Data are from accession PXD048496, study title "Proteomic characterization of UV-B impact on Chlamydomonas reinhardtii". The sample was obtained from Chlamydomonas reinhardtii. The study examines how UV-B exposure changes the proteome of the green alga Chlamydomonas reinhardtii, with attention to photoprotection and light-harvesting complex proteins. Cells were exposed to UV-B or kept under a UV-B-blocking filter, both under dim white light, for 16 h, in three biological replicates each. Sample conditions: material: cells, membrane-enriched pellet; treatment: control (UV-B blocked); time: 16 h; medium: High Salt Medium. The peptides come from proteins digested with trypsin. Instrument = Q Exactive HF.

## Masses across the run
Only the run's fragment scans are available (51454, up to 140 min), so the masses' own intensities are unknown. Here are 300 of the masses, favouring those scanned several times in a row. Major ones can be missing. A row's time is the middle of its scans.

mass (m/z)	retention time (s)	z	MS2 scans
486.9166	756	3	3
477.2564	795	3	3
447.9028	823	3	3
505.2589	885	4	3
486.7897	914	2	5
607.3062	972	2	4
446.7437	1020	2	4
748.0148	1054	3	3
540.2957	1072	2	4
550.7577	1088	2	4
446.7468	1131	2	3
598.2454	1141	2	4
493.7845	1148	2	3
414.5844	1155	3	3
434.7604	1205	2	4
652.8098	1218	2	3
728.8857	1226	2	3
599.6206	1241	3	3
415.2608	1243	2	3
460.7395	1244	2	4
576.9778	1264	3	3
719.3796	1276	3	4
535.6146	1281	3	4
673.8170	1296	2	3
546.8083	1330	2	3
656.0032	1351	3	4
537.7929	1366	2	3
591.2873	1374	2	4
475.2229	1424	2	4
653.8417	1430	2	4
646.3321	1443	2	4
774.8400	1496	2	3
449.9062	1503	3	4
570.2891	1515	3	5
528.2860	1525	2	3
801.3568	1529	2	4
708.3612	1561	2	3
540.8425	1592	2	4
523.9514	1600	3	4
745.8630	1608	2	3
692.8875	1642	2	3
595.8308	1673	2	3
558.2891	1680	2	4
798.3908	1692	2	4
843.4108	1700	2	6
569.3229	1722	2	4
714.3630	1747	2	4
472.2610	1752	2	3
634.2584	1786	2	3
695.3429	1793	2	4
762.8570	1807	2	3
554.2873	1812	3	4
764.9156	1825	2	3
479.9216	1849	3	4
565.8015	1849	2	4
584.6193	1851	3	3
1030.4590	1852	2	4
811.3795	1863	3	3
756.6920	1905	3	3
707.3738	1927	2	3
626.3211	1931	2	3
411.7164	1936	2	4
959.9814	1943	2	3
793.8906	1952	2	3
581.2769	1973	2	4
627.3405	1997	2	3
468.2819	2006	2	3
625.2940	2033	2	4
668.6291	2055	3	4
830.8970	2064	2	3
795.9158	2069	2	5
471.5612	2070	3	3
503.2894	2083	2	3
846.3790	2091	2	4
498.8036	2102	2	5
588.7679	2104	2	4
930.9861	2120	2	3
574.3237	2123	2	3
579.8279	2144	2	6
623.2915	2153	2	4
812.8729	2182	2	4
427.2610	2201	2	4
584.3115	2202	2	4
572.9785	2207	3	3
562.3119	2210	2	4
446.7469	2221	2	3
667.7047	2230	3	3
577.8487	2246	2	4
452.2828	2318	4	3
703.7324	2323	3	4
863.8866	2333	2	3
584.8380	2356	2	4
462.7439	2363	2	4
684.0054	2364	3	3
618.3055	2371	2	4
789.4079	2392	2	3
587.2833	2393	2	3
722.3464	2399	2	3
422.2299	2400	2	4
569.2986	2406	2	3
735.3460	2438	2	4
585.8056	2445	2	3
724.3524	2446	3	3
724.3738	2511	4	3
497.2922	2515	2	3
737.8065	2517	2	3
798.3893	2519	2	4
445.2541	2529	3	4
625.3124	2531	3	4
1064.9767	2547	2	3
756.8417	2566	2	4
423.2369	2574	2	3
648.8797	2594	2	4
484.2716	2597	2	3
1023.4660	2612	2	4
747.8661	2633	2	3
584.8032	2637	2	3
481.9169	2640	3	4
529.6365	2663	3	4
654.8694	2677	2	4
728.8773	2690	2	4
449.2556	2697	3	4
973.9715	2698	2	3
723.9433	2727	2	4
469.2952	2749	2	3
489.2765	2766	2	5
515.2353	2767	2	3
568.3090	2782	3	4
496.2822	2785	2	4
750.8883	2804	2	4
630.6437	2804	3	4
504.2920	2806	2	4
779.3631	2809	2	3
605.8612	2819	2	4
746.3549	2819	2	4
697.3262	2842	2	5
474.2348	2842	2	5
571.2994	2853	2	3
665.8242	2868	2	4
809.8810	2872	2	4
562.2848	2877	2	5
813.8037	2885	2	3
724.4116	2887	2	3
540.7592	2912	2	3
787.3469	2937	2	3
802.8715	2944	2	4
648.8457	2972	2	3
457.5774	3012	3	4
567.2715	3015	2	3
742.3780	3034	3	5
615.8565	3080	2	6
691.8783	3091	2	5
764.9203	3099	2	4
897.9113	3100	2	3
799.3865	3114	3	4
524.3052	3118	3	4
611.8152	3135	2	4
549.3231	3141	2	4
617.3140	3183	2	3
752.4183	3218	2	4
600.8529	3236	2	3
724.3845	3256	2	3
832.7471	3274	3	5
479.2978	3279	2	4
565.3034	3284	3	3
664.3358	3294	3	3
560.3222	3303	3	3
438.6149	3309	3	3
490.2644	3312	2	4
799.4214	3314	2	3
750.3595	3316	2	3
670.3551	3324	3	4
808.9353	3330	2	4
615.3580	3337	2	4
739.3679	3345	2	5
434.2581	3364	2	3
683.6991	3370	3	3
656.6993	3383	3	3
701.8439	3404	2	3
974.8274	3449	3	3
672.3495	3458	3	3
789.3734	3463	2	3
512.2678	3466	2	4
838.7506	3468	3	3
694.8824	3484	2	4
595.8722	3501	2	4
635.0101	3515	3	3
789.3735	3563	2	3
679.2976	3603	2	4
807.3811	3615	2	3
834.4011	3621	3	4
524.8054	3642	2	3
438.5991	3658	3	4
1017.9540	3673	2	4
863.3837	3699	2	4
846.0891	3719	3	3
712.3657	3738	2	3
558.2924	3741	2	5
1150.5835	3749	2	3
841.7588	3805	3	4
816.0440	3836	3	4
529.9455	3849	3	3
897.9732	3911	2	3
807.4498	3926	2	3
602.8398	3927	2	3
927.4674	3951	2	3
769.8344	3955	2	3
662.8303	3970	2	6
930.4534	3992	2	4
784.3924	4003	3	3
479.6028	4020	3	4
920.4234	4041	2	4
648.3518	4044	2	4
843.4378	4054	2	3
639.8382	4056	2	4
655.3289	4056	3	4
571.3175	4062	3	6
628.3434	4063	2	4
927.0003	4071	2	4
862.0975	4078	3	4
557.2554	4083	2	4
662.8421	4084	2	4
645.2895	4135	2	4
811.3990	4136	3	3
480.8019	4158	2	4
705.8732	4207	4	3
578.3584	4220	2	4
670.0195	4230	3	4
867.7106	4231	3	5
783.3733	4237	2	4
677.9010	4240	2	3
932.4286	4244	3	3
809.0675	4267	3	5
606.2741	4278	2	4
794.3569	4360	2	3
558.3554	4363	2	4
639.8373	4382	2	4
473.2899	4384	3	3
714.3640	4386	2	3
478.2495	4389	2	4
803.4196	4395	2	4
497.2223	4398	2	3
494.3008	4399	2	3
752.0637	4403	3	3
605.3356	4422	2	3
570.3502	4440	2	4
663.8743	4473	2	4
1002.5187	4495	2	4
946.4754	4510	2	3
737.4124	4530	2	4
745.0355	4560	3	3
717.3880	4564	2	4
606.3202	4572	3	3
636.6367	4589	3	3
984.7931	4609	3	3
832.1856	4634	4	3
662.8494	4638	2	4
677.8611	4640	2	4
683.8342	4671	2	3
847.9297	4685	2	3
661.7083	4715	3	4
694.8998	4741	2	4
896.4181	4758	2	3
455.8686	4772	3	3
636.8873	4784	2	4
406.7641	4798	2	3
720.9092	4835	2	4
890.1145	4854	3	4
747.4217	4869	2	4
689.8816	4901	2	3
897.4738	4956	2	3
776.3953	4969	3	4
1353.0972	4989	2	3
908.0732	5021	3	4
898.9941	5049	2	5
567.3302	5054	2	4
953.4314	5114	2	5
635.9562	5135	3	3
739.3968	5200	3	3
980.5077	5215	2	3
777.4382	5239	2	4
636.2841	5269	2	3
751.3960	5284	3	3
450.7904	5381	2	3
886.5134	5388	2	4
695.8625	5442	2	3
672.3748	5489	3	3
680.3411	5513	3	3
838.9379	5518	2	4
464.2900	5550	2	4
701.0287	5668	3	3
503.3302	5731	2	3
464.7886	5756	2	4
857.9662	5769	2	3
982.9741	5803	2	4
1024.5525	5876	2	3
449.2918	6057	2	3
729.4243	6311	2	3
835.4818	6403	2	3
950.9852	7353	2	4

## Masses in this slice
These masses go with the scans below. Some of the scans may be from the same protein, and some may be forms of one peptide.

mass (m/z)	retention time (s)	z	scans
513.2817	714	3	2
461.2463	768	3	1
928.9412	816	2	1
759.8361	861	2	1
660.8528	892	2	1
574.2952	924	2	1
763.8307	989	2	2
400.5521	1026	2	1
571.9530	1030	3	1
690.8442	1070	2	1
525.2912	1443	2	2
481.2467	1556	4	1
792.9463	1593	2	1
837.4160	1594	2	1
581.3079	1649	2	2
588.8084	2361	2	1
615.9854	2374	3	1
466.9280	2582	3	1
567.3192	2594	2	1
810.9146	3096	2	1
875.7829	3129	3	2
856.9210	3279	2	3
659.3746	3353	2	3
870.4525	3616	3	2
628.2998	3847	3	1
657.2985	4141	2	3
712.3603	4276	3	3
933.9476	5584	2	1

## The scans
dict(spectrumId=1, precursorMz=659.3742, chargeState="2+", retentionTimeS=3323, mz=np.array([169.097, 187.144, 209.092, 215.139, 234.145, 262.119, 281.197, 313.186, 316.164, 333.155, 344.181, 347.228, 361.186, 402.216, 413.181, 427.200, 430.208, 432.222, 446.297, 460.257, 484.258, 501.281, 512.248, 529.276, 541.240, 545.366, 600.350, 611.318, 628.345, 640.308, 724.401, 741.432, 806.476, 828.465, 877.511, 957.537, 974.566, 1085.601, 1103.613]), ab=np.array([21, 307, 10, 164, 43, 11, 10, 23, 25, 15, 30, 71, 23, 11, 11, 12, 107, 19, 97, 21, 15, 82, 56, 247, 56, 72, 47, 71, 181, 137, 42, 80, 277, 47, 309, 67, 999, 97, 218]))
Candidate: TLEPAFNVVLSK 99%
Source protein: Sugar phosphate transporter domain-containing protein (CHLRE_01g045550v5, A8HN02)
Fragment matches:
  169.097 internal PA
  187.144 a(2)
  215.139 b(2)
  234.145 y(2)
  262.119 internal FN
  313.186 internal NVV
  316.164 internal PAF
  333.155 internal AFN
  344.181 b(3)
  347.228 y(3)
  361.186 internal FNV
  430.208 internal PAFN
  432.222 internal AFNV
  446.297 y(4)
  460.257 internal FNVV
  529.276 internal PAFNV
  545.366 y(5)
  628.345 internal PAFNVV
  806.476 y(7)
  877.511 y(8)
  957.537 y(9)-NH3
  974.566 y(9)
  1085.601 y(10)-H2O
  1103.613 y(10)

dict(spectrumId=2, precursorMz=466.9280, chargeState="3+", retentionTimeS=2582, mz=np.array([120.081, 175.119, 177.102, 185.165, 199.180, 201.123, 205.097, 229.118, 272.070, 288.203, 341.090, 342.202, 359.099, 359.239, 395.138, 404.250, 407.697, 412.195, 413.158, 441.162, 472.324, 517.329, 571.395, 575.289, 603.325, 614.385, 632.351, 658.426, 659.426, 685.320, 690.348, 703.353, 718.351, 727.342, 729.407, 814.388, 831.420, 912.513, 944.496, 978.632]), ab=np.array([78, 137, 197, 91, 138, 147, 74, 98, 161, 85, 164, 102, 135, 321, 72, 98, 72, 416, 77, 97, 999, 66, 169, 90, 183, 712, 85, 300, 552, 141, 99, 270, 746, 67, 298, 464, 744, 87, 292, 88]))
Candidate: LLDLLQQYHGAK 90%
Source protein: RNA helicase (CHLRE_12g539100v5, A0A2K3D5D3)
Fragment matches:
  199.180 a(2)
  201.123 y(2)-NH3
  342.202 b(3)
  407.697 y(7)-NH3^2
  575.289 y(5)
  703.353 y(6)
  814.388 y(7)-NH3
  831.420 y(7)
  944.496 y(8)

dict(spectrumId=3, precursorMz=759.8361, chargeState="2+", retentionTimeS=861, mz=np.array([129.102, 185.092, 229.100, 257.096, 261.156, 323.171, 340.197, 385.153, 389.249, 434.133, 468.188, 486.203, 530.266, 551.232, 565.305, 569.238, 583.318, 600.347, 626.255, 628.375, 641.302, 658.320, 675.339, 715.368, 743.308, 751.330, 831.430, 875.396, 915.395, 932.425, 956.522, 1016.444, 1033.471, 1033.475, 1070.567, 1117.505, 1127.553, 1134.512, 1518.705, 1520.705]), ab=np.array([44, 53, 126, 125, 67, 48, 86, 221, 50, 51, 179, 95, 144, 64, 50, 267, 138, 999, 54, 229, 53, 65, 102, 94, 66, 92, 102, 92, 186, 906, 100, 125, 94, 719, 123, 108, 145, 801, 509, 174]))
Candidate: C(+39.99)LQTTGC(+57.02)DPNKNK 75%
Source protein: amidophosphoribosyltransferase (CHLRE_05g234638v5, A0A2K3DSL4), if the peptide is right
Fragment matches:
  129.102 y(1)-H2O
  229.100 a(2)
  257.096 b(2)
  261.156 y(2)
  340.197 internal PNK
  385.153 b(3)
  389.249 y(3)
  434.133 internal TGC(+57.02)D
  468.188 b(4)-H2O
  486.203 b(4)
  569.238 b(5)-H2O
  583.318 y(5)-NH3
  600.347 y(5)
  626.255 b(6)-H2O
  715.368 y(6)
  751.330 parent-NH3^2
  875.396 y(7)
  915.395 y(8)-NH3
  932.425 y(8)
  1016.444 y(9)-NH3
  1033.475 y(9)
  1117.505 y(10)-NH3
  1134.512 y(10)

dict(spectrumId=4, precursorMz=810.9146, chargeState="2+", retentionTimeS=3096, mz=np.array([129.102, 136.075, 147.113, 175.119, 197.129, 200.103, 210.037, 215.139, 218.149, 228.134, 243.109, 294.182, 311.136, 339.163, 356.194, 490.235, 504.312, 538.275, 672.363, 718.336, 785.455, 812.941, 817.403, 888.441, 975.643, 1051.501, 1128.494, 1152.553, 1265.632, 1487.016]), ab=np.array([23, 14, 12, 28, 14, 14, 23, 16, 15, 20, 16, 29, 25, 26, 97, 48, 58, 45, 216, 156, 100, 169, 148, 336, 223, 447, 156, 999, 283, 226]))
Candidate: LNQITYAVLDEADR 99%
Source protein: RNA helicase (CHLRE_12g539100v5, A0A2K3D5D3)
Fragment matches:
  136.075 imm Y
  175.119 y(1)
  197.129 internal IT-H2O
  215.139 internal IT
  228.134 b(2)
  243.109 internal NQ
  339.163 b(3)-NH3
  356.194 b(3)
  718.336 y(6)
  817.403 y(7)
  888.441 y(8)
  1051.501 y(9)
  1152.553 y(10)
  1265.632 y(11)

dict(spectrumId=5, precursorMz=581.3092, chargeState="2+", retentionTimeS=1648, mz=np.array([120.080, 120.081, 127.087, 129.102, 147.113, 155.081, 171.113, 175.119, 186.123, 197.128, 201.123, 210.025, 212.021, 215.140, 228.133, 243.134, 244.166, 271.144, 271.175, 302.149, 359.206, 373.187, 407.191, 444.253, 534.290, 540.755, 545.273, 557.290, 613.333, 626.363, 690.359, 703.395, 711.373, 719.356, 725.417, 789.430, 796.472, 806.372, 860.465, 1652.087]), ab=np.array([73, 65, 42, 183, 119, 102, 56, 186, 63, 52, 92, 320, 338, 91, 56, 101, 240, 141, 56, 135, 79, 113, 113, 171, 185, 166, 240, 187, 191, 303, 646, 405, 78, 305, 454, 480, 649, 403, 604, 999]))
Candidate: GPFAVVM(+15.99)APTR 99%
Source protein: RNA helicase (CHLRE_12g539100v5, A0A2K3D5D3)
Fragment matches:
  120.081 imm F
  127.087 a(2)
  155.081 b(2)
  175.119 y(1)
  302.149 b(3)
  373.187 b(4)
  444.253 y(4)
  626.363 y(6)-CH4SO
  690.359 y(6)
  789.430 y(7)
  796.472 y(8)-CH4SO
  860.465 y(8)

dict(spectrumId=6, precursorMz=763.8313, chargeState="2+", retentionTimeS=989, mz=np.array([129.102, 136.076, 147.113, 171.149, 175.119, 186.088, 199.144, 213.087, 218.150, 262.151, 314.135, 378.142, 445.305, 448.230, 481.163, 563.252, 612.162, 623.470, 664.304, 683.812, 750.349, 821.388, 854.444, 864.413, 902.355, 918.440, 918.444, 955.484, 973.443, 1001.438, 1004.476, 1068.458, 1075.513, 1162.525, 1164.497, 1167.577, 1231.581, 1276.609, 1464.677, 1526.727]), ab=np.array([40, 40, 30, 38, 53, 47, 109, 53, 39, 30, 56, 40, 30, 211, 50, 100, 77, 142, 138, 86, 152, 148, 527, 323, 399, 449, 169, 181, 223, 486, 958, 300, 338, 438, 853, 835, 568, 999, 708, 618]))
Candidate: GQDSAGM(+15.99)VTTDWSR 90%
Source protein: amidophosphoribosyltransferase (CHLRE_05g234638v5, A0A2K3DSL4)
Fragment matches:
  175.119 y(1)
  186.088 b(2)
  262.151 y(2)
  448.230 y(3)
  563.252 y(4)
  664.304 y(5)
  864.413 y(7)
  1004.476 y(9)-CH4SO
  1075.513 y(10)-CH4SO

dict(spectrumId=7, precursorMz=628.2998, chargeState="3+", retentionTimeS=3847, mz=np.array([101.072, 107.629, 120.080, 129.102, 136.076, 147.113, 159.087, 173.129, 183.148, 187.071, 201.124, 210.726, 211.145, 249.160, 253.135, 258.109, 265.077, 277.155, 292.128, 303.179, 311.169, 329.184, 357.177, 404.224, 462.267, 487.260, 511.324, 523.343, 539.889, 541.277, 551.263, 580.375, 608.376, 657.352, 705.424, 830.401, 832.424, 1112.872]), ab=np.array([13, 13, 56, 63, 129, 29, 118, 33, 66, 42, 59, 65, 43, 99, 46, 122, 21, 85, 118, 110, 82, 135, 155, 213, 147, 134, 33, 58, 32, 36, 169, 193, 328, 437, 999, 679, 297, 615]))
Candidate: ADGLIYQEVDDLM(+15.99)TAGR 90%
Source protein: amidophosphoribosyltransferase (CHLRE_05g234638v5, A0A2K3DSL4)
Fragment matches:
  101.072 imm Q
  136.076 imm Y
  187.071 b(2)
  303.179 y(3)
  329.184 a(4)
  357.177 b(4)
  404.224 y(4)
  487.260 y(5)-CH4SO
  551.263 y(5)
  830.401 y(8)-CH4SO

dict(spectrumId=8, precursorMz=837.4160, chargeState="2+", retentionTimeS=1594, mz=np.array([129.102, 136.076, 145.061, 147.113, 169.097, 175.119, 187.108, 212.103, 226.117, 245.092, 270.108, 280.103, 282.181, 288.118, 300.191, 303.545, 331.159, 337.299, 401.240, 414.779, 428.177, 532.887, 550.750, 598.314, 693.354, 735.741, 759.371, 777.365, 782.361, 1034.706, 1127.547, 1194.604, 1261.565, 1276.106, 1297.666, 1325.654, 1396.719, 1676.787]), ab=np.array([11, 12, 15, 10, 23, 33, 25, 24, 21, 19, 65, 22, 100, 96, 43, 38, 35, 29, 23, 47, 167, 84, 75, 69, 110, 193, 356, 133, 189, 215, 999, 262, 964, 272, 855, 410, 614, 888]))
Candidate: VSLINNDRPNAMVGSS 90%
Source protein: amidophosphoribosyltransferase (CHLRE_05g234638v5, A0A2K3DSL4)
Fragment matches:
  169.097 b(2)-H2O
  187.108 b(2)
  282.181 b(3)-H2O
  300.191 b(3)
  331.159 y(4)-H2O
  1194.604 b(11)
  1261.565 y(12)
  1297.666 a(12)
  1325.654 b(12)

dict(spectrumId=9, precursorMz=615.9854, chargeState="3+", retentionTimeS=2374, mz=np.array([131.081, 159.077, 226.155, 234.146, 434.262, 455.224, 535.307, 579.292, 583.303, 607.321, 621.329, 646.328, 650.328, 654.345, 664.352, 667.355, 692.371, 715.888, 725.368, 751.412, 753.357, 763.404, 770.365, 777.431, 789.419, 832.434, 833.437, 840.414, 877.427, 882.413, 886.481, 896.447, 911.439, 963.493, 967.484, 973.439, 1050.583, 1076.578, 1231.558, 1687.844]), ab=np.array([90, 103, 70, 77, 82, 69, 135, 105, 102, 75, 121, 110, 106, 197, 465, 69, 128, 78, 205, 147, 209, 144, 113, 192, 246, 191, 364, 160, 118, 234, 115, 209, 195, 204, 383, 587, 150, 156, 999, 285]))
Candidate: SAADAPKELDALETTVSK 99%
Source protein: Sugar phosphate transporter domain-containing protein (CHLRE_01g045550v5, A8HN02)
Fragment matches:
  131.081 a(2)
  159.077 b(2)
  234.146 y(2)
  434.262 y(4)
  535.307 y(5)
  583.303 internal PKELD
  646.328 y(6)-H2O
  654.345 internal PKELDA
  664.352 y(6)
  667.355 y(12)^2
  715.888 y(13)^2
  751.412 y(14)^2
  770.365 b(8)
  777.431 y(7)
  963.493 y(9)
  1076.578 y(10)
  1687.844 y(16)

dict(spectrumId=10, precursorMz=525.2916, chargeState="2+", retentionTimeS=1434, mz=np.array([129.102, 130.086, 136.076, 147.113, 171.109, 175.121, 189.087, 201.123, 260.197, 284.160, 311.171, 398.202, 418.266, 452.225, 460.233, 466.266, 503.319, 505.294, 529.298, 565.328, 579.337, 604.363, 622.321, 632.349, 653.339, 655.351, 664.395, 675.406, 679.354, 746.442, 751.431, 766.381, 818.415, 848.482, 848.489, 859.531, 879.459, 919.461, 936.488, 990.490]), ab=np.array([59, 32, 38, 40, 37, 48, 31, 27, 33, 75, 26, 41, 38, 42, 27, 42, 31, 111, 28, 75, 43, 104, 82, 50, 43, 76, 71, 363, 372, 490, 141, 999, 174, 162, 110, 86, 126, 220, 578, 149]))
Candidate: LGLSGGIYNR 99%
Source protein: Bacterial surface antigen (D15) domain-containing protein (CHLRE_03g175200v5, A8IE32)
Fragment matches:
  136.076 imm Y
  175.121 y(1)
  201.123 internal LS
  452.225 y(3)
  460.233 y(9)-NH3^2
  622.321 y(5)
  679.354 y(6)
  766.381 y(7)
  879.459 y(8)
  919.461 y(9)-NH3
  936.488 y(9)
Apparently also in the isolation window: TSLAAVSSAIK, 2+, precursor 524.31. Ions: y(1) 147.113, b(2) 189.087, y(2) 260.197, y(4) 418.266, y(5) 505.294, y(6) 604.363, y(7) 675.406, y(8) 746.442

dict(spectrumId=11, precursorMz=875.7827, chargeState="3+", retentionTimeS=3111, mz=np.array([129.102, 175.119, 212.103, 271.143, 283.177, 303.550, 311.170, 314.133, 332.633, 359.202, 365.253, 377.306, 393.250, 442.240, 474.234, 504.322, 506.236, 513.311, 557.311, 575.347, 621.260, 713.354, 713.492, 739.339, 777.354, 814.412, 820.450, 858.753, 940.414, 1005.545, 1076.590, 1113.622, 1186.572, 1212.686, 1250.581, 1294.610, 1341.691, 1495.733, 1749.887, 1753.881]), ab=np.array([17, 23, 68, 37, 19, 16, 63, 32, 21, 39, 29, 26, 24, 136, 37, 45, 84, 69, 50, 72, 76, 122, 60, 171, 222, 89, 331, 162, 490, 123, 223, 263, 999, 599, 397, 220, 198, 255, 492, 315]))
Candidate: KVYLASASPPVVYPNVYGVDM(+15.99)PSR 99%
Source protein: amidophosphoribosyltransferase (CHLRE_05g234638v5, A0A2K3DSL4)
Fragment matches:
  175.119 y(1)
  212.103 internal PN
  311.170 internal PNV
  359.202 y(3)
  393.250 internal PPVV
  442.240 y(4)-CH4SO
  474.234 internal VYPN
  504.322 b(4)
  506.236 y(4)
  557.311 b(11)^2
  575.347 b(5)
  621.260 y(5)
  713.354 y(7)-CH4SO
  777.354 y(7)
  820.450 b(8)
  940.414 y(8)
  1113.622 b(11)
  1186.572 y(11)-CH4SO
  1212.686 b(12)
  1250.581 y(11)

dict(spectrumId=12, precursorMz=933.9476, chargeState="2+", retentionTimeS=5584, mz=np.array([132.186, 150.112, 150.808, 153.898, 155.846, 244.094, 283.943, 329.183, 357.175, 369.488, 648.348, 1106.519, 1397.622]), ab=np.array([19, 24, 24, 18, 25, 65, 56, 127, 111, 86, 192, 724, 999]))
Candidate: ADGLIYQEVDDLMTAGR 90%
Source protein: amidophosphoribosyltransferase (CHLRE_05g234638v5, A0A2K3DSL4)
Fragment matches:
  244.094 b(3)
  329.183 a(4)
  357.175 b(4)
  648.348 y(6)
  1106.519 y(10)
  1397.622 y(12)

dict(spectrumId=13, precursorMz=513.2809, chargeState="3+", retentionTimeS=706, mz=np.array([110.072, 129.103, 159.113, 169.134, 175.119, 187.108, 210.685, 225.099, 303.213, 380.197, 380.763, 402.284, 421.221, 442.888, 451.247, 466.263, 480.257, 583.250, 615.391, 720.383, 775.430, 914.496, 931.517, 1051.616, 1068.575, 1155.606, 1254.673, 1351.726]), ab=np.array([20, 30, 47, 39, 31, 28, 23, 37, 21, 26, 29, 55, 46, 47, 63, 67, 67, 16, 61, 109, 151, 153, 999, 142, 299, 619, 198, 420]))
Candidate: VSPVSHGVC(+57.02)NVVKR 99%
Source protein: Sugar phosphate transporter domain-containing protein (CHLRE_01g045550v5, A8HN02)
Fragment matches:
  110.072 imm H
  159.113 a(2)
  175.119 y(1)
  187.108 b(2)
  225.099 internal SH
  303.213 y(2)
  402.284 y(3)
  421.221 internal PVSH
  451.247 y(12)^3
  466.263 y(8)^2
  480.257 y(13)^3
  615.391 y(5)
  775.430 y(6)
  914.496 y(8)-NH3
  931.517 y(8)
  1068.575 y(9)
  1155.606 y(10)
  1254.673 y(11)
  1351.726 y(12)

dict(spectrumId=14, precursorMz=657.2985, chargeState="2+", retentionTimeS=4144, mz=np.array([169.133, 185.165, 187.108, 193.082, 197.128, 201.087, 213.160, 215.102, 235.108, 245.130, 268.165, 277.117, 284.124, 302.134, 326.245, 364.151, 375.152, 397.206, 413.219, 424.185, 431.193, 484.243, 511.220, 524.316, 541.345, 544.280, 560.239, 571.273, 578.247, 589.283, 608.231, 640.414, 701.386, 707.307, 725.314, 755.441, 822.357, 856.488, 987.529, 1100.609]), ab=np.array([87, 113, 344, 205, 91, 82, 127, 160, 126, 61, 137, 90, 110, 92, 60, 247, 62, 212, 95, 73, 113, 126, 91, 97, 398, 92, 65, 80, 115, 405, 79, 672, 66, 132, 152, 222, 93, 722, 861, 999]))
Candidate: DVSFEFPVAESS 99%
Source protein: 40S ribosomal protein S7 (CHLRE_12g498900v5, A8JGI9)
Fragment matches:
  187.108 a(2)
  193.082 y(2)
  215.102 b(2)
  268.165 internal PVA
  284.124 b(3)-H2O
  302.134 b(3)
  364.151 internal SFE
  375.152 y(4)-H2O
  397.206 internal PVAE
  424.185 internal FEF
  431.193 b(4)-H2O
  484.243 internal PVAES
  511.220 internal SFEF
  560.239 b(5)-H2O
  571.273 y(6)-H2O
  578.247 b(5)
  589.283 y(6)
  707.307 b(6)-H2O
  725.314 b(6)

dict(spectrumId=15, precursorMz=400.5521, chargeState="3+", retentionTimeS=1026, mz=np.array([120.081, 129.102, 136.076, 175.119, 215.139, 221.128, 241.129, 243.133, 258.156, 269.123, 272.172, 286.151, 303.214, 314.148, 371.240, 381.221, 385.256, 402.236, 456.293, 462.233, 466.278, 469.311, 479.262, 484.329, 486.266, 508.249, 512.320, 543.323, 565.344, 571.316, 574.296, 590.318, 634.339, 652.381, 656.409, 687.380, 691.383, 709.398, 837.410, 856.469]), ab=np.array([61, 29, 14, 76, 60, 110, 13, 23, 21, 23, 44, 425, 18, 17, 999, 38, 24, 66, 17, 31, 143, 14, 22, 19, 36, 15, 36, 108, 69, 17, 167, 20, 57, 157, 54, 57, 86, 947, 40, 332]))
Candidate: LETFGSVYKR 99%
Source protein: 40S ribosomal protein S7 (CHLRE_12g498900v5, A8JGI9)
Fragment matches:
  120.081 imm F
  136.076 imm Y
  175.119 y(1)
  215.139 a(2)
  243.133 b(2)
  303.214 y(2)
  466.278 y(3)
  479.262 y(8)^2
  565.344 y(4)
  652.381 y(5)
  691.383 y(6)-H2O
  709.398 y(6)
  856.469 y(7)

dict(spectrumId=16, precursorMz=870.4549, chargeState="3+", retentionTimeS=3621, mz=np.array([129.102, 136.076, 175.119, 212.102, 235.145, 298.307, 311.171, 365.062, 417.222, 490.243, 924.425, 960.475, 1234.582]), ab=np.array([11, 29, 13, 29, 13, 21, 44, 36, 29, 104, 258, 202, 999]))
Against scan 11, this peptide measures about 15.98 Da lighter. Recurring here: scan 11's y(1). Shifted by that mass: scan 11's y(4) to 490.243, y(8) to 924.425, y(11) to 1234.582.
Candidate: KVYLASASPPVVYPNVYGVDMPSR 60%
Source protein: amidophosphoribosyltransferase (CHLRE_05g234638v5, A0A2K3DSL4), if the peptide is right
Fragment matches:
  136.076 imm Y
  175.119 y(1)
  212.102 internal PN
  311.171 internal PNV
  490.243 y(4)
  924.425 y(8)
  1234.582 y(11)

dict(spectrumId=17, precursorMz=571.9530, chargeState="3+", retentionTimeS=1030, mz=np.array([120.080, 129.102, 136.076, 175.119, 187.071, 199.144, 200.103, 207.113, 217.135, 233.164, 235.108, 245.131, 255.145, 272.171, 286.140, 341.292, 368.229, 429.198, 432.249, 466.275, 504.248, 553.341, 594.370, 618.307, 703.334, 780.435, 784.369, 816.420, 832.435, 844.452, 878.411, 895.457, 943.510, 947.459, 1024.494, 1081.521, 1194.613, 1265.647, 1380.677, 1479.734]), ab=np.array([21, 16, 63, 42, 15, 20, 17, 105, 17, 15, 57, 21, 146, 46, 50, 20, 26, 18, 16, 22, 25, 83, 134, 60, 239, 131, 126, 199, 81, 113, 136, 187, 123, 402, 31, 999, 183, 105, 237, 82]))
Candidate: AYVDALGEDADKYKR 99%
Source protein: Uncharacterized protein (CHLRE_13g562850v5, A8HR79)
Fragment matches:
  136.076 imm Y
  175.119 y(1)
  187.071 internal DA
  207.113 a(2)
  235.108 b(2)
  286.140 internal VDA
  466.275 y(3)
  504.248 y(8)-NH3^2
  594.370 y(4)
  780.435 y(6)
  895.457 y(7)
  1024.494 y(8)
  1081.521 y(9)
  1194.613 y(10)
  1265.647 y(11)
  1380.677 y(12)
  1479.734 y(13)

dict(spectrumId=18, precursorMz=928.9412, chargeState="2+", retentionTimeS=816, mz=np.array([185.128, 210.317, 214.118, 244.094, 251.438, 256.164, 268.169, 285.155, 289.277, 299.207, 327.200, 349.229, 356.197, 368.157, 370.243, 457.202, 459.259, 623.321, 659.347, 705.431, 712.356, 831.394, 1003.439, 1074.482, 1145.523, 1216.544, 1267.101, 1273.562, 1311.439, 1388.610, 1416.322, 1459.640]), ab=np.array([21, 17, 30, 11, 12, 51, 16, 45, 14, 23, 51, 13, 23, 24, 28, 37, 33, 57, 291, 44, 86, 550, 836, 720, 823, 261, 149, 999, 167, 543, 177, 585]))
Candidate: LAAAAADGAAAGDGDAEAAAAR 99%
Source protein: Uncharacterized protein (CHLRE_11g478950v5, A0A2K3D8I9)
Fragment matches:
  185.128 b(2)
  214.118 internal AAA
  244.094 internal ADG
  256.164 b(3)
  285.155 internal AAAA
  299.207 a(4)
  327.200 b(4)
  459.259 y(5)
  623.321 b(8)-H2O
  659.347 y(7)
  712.356 b(9)
  831.394 y(9)
  1003.439 y(11)
  1074.482 y(12)
  1145.523 y(13)
  1216.544 y(14)
  1273.562 y(15)
  1388.610 y(16)
  1459.640 y(17)

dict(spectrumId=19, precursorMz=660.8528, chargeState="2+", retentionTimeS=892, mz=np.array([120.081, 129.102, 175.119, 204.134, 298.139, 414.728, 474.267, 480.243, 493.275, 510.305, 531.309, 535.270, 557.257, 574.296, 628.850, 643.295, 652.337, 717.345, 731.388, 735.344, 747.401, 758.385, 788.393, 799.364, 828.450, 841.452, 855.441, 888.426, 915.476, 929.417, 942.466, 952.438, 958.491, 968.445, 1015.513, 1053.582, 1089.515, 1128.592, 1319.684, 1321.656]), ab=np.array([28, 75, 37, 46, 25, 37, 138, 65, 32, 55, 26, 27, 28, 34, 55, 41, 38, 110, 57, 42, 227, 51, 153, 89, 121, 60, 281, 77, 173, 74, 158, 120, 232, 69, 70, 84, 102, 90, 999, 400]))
Candidate: KLNAM(+15.99)PAVFEGK 90%
Source protein: amidophosphoribosyltransferase (CHLRE_05g234638v5, A0A2K3DSL4)
Fragment matches:
  120.081 imm F
  129.102 y(1)-H2O
  204.134 y(2)
  480.243 y(4)
  574.296 b(5)
  628.850 parent-CH4SO^2
  652.337 parent-NH3^2
  747.401 y(7)
  841.452 b(8)
  1015.513 y(10)-CH4SO
  1128.592 y(11)-CH4SO

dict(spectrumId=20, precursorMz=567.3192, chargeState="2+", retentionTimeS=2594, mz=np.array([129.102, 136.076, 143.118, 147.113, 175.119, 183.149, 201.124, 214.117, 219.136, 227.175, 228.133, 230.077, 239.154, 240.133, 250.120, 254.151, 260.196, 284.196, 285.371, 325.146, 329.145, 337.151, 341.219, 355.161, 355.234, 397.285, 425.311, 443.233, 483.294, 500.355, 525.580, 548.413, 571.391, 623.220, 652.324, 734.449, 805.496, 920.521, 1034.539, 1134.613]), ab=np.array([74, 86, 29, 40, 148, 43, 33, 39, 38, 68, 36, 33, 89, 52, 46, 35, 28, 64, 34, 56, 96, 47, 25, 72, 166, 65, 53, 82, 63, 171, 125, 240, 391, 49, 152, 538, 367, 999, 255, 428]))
Candidate: VNDAYAVLLR 99%
Source protein: Nuclear/nucleolar GTPase 2 (CHLRE_07g340050v5, A0A2K3DKG5)
Fragment matches:
  136.076 imm Y
  175.119 y(1)
  214.117 b(2)
  227.175 internal LL
  230.077 internal ND
  284.196 internal AVL
  329.145 b(3)
  500.355 y(4)
  571.391 y(5)
  734.449 y(6)
  805.496 y(7)
  920.521 y(8)

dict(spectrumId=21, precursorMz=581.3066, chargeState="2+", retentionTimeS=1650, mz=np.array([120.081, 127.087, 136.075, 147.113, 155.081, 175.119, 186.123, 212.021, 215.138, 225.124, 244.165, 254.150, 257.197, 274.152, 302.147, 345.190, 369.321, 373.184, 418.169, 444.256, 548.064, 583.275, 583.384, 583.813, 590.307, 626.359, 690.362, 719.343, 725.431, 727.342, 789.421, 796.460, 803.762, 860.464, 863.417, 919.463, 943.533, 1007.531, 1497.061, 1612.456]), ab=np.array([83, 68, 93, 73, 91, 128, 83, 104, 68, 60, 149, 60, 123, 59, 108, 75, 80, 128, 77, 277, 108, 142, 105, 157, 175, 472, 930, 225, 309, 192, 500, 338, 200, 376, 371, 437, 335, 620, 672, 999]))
Same precursor as scan 5 and at about the same time. The peaks in common include scan 5's b(2), b(3), b(4), y(1), y(4), y(6), y(7) and y(8).
Candidate: GPFAVVM(+15.99)APTR 99%
Source protein: RNA helicase (CHLRE_12g539100v5, A0A2K3D5D3)
Fragment matches:
  120.081 imm F
  127.087 a(2)
  155.081 b(2)
  175.119 y(1)
  274.152 a(3)
  302.147 b(3)
  345.190 a(4)
  373.184 b(4)
  444.256 y(4)
  626.359 y(6)-CH4SO
  690.362 y(6)
  725.431 y(7)-CH4SO
  789.421 y(7)
  796.460 y(8)-CH4SO
  860.464 y(8)
  943.533 y(9)-CH4SO
  1007.531 y(9)

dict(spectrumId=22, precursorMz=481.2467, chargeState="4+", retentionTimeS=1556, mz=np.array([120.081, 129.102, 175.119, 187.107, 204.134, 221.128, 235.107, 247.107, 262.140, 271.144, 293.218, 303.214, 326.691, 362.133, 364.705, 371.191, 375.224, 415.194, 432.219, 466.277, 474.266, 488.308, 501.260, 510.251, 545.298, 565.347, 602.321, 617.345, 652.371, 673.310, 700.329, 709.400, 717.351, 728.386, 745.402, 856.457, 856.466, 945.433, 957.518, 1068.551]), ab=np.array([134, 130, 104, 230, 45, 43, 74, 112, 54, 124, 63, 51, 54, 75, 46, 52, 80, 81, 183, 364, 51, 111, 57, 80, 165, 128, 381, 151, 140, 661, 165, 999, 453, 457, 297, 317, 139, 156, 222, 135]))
Relative to scan 15, the neutral mass is about 722.32 Da heavier. The peaks in common include that scan's y(1), y(2), y(3), y(4), y(6) and y(7).
Candidate: NSTEYKLETFGSVYKR 99%
Source protein: 40S ribosomal protein S7 (CHLRE_12g498900v5, A8JGI9)
Fragment matches:
  120.081 imm F
  175.119 y(1)
  303.214 y(2)
  326.691 y(5)^2
  466.277 y(3)
  565.347 y(4)
  709.400 y(6)
  856.466 y(7)
  957.518 y(8)
  1068.551 y(9)-H2O

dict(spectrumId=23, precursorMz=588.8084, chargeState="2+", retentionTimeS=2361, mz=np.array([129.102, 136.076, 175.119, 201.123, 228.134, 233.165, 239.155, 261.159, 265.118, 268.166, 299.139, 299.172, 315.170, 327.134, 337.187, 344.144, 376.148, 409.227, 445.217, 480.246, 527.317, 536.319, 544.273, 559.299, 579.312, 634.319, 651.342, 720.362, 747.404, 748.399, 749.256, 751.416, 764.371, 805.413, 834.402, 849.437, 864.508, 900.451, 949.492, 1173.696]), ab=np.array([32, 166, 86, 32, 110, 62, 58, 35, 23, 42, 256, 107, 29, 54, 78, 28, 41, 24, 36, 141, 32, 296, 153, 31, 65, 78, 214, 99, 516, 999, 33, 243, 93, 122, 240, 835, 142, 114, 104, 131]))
Candidate: LNAMPAVFEGK 99%
Source protein: amidophosphoribosyltransferase (CHLRE_05g234638v5, A0A2K3DSL4)
Fragment matches:
  129.102 y(1)-H2O
  228.134 b(2)
  299.172 b(3)
  315.170 y(3)-H2O
  480.246 y(4)
  579.312 y(5)
  747.404 y(7)

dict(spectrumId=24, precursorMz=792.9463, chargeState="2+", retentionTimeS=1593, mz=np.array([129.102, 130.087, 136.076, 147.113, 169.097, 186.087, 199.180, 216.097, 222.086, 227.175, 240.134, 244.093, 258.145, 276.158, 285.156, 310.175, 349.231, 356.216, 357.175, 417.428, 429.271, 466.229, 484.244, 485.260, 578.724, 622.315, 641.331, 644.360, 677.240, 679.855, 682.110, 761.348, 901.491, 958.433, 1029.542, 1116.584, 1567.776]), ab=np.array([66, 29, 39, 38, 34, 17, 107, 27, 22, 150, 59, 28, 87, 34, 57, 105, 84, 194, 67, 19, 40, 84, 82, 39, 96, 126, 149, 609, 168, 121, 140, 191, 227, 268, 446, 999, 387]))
Candidate: LLELSGAKEPSALEK 99%
Source protein: Uncharacterized protein (CHLRE_13g562850v5, A8HR79)
Fragment matches:
  129.102 y(1)-H2O
  130.087 y(1)-NH3
  147.113 y(1)
  199.180 a(2)
  216.097 internal SGA
  227.175 b(2)
  258.145 y(2)-H2O
  276.158 y(2)
  356.216 b(3)
  644.360 y(6)
  679.855 y(13)^2
  901.491 y(8)
  1029.542 y(10)
  1116.584 y(11)

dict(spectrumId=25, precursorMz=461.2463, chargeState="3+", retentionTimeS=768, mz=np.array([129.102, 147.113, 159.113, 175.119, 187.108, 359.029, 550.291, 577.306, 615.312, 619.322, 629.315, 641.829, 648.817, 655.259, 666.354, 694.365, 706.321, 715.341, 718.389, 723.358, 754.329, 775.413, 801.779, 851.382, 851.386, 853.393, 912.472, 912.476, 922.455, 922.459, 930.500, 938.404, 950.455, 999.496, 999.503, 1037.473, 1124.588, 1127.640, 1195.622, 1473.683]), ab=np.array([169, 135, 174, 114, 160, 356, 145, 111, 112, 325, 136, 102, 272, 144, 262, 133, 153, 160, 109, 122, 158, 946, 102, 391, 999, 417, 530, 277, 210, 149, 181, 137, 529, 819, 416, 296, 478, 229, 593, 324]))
Relative to scan 13, the neutral mass is about 156.10 Da lighter. The peaks in common include scan 13's b(2). Moved by the same mass: scan 13's y(2) to 147.113 (y(1) here), y(6) to 619.322 (y(5) here), y(8) to 775.413 (y(7) here), y(9) to 912.472 (y(8) here), y(10) to 999.503 (y(9) here).
Candidate: VSPVSHGVC(+57.02)NVVK 99%
Source protein: Sugar phosphate transporter domain-containing protein (CHLRE_01g045550v5, A8HN02)
Fragment matches:
  129.102 y(1)-H2O
  147.113 y(1)
  159.113 a(2)
  187.108 b(2)
  577.306 internal PVSHGV
  619.322 y(5)
  641.829 y(12)^2
  718.389 y(6)
  775.413 y(7)
  912.472 y(8)
  999.503 y(9)
  1037.473 b(10)
  1195.622 y(11)

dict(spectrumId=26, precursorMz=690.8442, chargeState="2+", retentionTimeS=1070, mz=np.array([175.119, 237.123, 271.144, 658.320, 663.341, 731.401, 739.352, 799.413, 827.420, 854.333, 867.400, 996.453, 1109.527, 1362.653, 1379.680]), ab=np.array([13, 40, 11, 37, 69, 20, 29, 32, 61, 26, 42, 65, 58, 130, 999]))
Candidate: NRIEQWYQSR picked at isotope +1 99%
Source protein: Bacterial surface antigen (D15) domain-containing protein (CHLRE_03g175200v5, A8IE32)
Fragment matches:
  175.119 y(1)
  739.352 y(5)
  827.420 b(6)
  867.400 y(6)
  996.453 y(7)
  1109.527 y(8)
  1379.680 parent

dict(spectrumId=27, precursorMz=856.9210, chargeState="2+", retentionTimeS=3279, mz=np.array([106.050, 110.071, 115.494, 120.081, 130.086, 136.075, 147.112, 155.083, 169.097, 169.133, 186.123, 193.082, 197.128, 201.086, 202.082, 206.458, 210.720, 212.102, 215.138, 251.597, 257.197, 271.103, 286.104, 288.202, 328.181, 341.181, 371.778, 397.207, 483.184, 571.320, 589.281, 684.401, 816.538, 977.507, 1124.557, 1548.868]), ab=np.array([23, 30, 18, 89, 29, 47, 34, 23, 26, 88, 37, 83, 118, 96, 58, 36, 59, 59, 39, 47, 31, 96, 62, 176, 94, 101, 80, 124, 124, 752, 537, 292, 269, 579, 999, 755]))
Against scan 14, the neutral mass is about 399.25 Da heavier. Shared peaks include scan 14's y(2) and y(6). Shifted by that mass: scan 14's b(5) to 977.507 (b(9) here), b(6) to 1124.557 (b(10) here).
Candidate: LTGKDVSFEFPVAESS 90%
Source protein: 40S ribosomal protein S7 (CHLRE_12g498900v5, A8JGI9)
Fragment matches:
  106.050 y(1)
  120.081 imm F
  186.123 internal GK
  193.082 y(2)
  197.128 b(2)-H2O
  201.086 internal AE
  215.138 b(2)
  397.207 internal PVAE
  589.281 y(6)
  977.507 b(9)
  1124.557 b(10)

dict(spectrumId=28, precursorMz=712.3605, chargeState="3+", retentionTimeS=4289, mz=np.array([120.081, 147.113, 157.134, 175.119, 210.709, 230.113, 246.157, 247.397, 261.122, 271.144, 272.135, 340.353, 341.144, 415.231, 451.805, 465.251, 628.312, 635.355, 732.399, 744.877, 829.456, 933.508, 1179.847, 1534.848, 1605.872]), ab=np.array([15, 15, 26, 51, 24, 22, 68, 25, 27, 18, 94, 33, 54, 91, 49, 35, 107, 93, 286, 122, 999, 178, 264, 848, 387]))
Candidate: TSTIFTPGGESEVPPVFVDR 60%
Source protein: Bacterial surface antigen (D15) domain-containing protein (CHLRE_03g175200v5, A8IE32), if the peptide is right
Fragment matches:
  120.081 imm F
  175.119 y(1)
  272.135 y(2)-H2O
  341.144 internal PGGE
  415.231 y(7)^2
  628.312 y(11)-H2O^2
  635.355 y(5)
  732.399 y(6)
  829.456 y(7)

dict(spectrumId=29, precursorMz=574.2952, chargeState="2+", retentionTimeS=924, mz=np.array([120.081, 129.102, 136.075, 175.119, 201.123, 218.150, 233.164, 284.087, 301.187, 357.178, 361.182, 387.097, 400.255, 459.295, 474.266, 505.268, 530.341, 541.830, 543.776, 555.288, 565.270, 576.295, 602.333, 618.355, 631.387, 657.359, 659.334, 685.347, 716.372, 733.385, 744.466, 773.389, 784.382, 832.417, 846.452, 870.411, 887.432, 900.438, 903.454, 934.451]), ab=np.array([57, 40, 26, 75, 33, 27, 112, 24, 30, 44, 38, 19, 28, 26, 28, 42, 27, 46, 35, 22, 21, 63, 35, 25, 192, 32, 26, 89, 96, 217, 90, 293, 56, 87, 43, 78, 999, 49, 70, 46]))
Candidate: FINGNQLGER 99%
Source protein: Bacterial surface antigen (D15) domain-containing protein (CHLRE_03g175200v5, A8IE32)
Fragment matches:
  120.081 imm F
  175.119 y(1)
  233.164 a(2)
  361.182 y(3)
  474.266 y(4)
  716.372 y(6)
  773.389 y(7)
  870.411 y(8)-NH3
  887.432 y(8)

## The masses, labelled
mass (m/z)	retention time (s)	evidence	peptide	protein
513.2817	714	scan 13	VSPVSHGVC(+57.02)NVVKR	Sugar phosphate transporter domain-containing protein (A8HN02)
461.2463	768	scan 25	VSPVSHGVC(+57.02)NVVK	Sugar phosphate transporter domain-containing protein (A8HN02)
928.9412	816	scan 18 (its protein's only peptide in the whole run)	LAAAAADGAAAGDGDAEAAAAR	Uncharacterized protein (A0A2K3D8I9) (rests on one peptide)
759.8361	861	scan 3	C(+39.99)LQTTGC(+57.02)DPNKNK (uncertain)	amidophosphoribosyltransferase (A0A2K3DSL4), if the peptide is right
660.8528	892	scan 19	KLNAM(+15.99)PAVFEGK	amidophosphoribosyltransferase (A0A2K3DSL4)
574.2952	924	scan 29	FINGNQLGER	Bacterial surface antigen (D15) domain-containing protein (A8IE32)
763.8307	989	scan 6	GQDSAGM(+15.99)VTTDWSR	amidophosphoribosyltransferase (A0A2K3DSL4)
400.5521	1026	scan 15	LETFGSVYKR	40S ribosomal protein S7 (A8JGI9)
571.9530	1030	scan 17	AYVDALGEDADKYKR	Uncharacterized protein (A8HR79)
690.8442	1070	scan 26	NRIEQWYQSR picked at isotope +1	Bacterial surface antigen (D15) domain-containing protein (A8IE32)
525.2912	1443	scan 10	LGLSGGIYNR	Bacterial surface antigen (D15) domain-containing protein (A8IE32)
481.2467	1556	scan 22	NSTEYKLETFGSVYKR	40S ribosomal protein S7 (A8JGI9)
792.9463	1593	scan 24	LLELSGAKEPSALEK	Uncharacterized protein (A8HR79)
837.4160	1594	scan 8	VSLINNDRPNAMVGSS	amidophosphoribosyltransferase (A0A2K3DSL4)
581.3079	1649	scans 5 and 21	GPFAVVM(+15.99)APTR	RNA helicase (A0A2K3D5D3)
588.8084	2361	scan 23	LNAMPAVFEGK	amidophosphoribosyltransferase (A0A2K3DSL4)
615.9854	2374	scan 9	SAADAPKELDALETTVSK	Sugar phosphate transporter domain-containing protein (A8HN02)
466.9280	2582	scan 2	LLDLLQQYHGAK	RNA helicase (A0A2K3D5D3)
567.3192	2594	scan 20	VNDAYAVLLR	Nuclear/nucleolar GTPase 2 (A0A2K3DKG5)
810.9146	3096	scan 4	LNQITYAVLDEADR	RNA helicase (A0A2K3D5D3)
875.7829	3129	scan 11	KVYLASASPPVVYPNVYGVDM(+15.99)PSR	amidophosphoribosyltransferase (A0A2K3DSL4)
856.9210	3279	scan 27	LTGKDVSFEFPVAESS	40S ribosomal protein S7 (A8JGI9)
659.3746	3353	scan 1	TLEPAFNVVLSK	Sugar phosphate transporter domain-containing protein (A8HN02)
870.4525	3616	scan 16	KVYLASASPPVVYPNVYGVDMPSR (uncertain)	amidophosphoribosyltransferase (A0A2K3DSL4), if the peptide is right
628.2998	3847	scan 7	ADGLIYQEVDDLM(+15.99)TAGR	amidophosphoribosyltransferase (A0A2K3DSL4)
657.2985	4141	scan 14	DVSFEFPVAESS	40S ribosomal protein S7 (A8JGI9)
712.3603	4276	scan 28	TSTIFTPGGESEVPPVFVDR (uncertain)	Bacterial surface antigen (D15) domain-containing protein (A8IE32), if the peptide is right
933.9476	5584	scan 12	ADGLIYQEVDDLMTAGR	amidophosphoribosyltransferase (A0A2K3DSL4)

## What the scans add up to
- Scans 1, 9, 13 and 25: 4 peptides of Sugar phosphate transporter domain-containing protein (CHLRE_01g045550v5, A8HN02). These scans cover residues 62-79, 190-201 and 333-346 of its 406 residues.
- Scans 2, 4, 5 and 21: 3 peptides of RNA helicase (CHLRE_12g539100v5, A0A2K3D5D3). These scans cover residues 279-289, 351-364 and 441-452 of its 623 residues.
- Scans 6, 7, 8, 11, 12, 19 and 23: 6 peptides of amidophosphoribosyltransferase (CHLRE_05g234638v5, A0A2K3DSL4). These scans cover residues 108-121, 439-450, 479-502, 521-537 and 583-598 of its 598 residues. Scans 3 and 16 may belong here too.
- Scans 10, 26 and 29: 3 peptides of Bacterial surface antigen (D15) domain-containing protein (CHLRE_03g175200v5, A8IE32). These scans cover residues 287-296, 600-609 and 630-639 of its 798 residues. Scan 28 may belong here too.
- Scans 14, 15, 22 and 27: 4 peptides of 40S ribosomal protein S7 (CHLRE_12g498900v5, A8JGI9). These scans cover residues 163-194 of its 194 residues.
- Scans 17 and 24: 2 peptides of Uncharacterized protein (CHLRE_13g562850v5, A8HR79). These scans cover residues 116-130 and 185-199 of its 266 residues.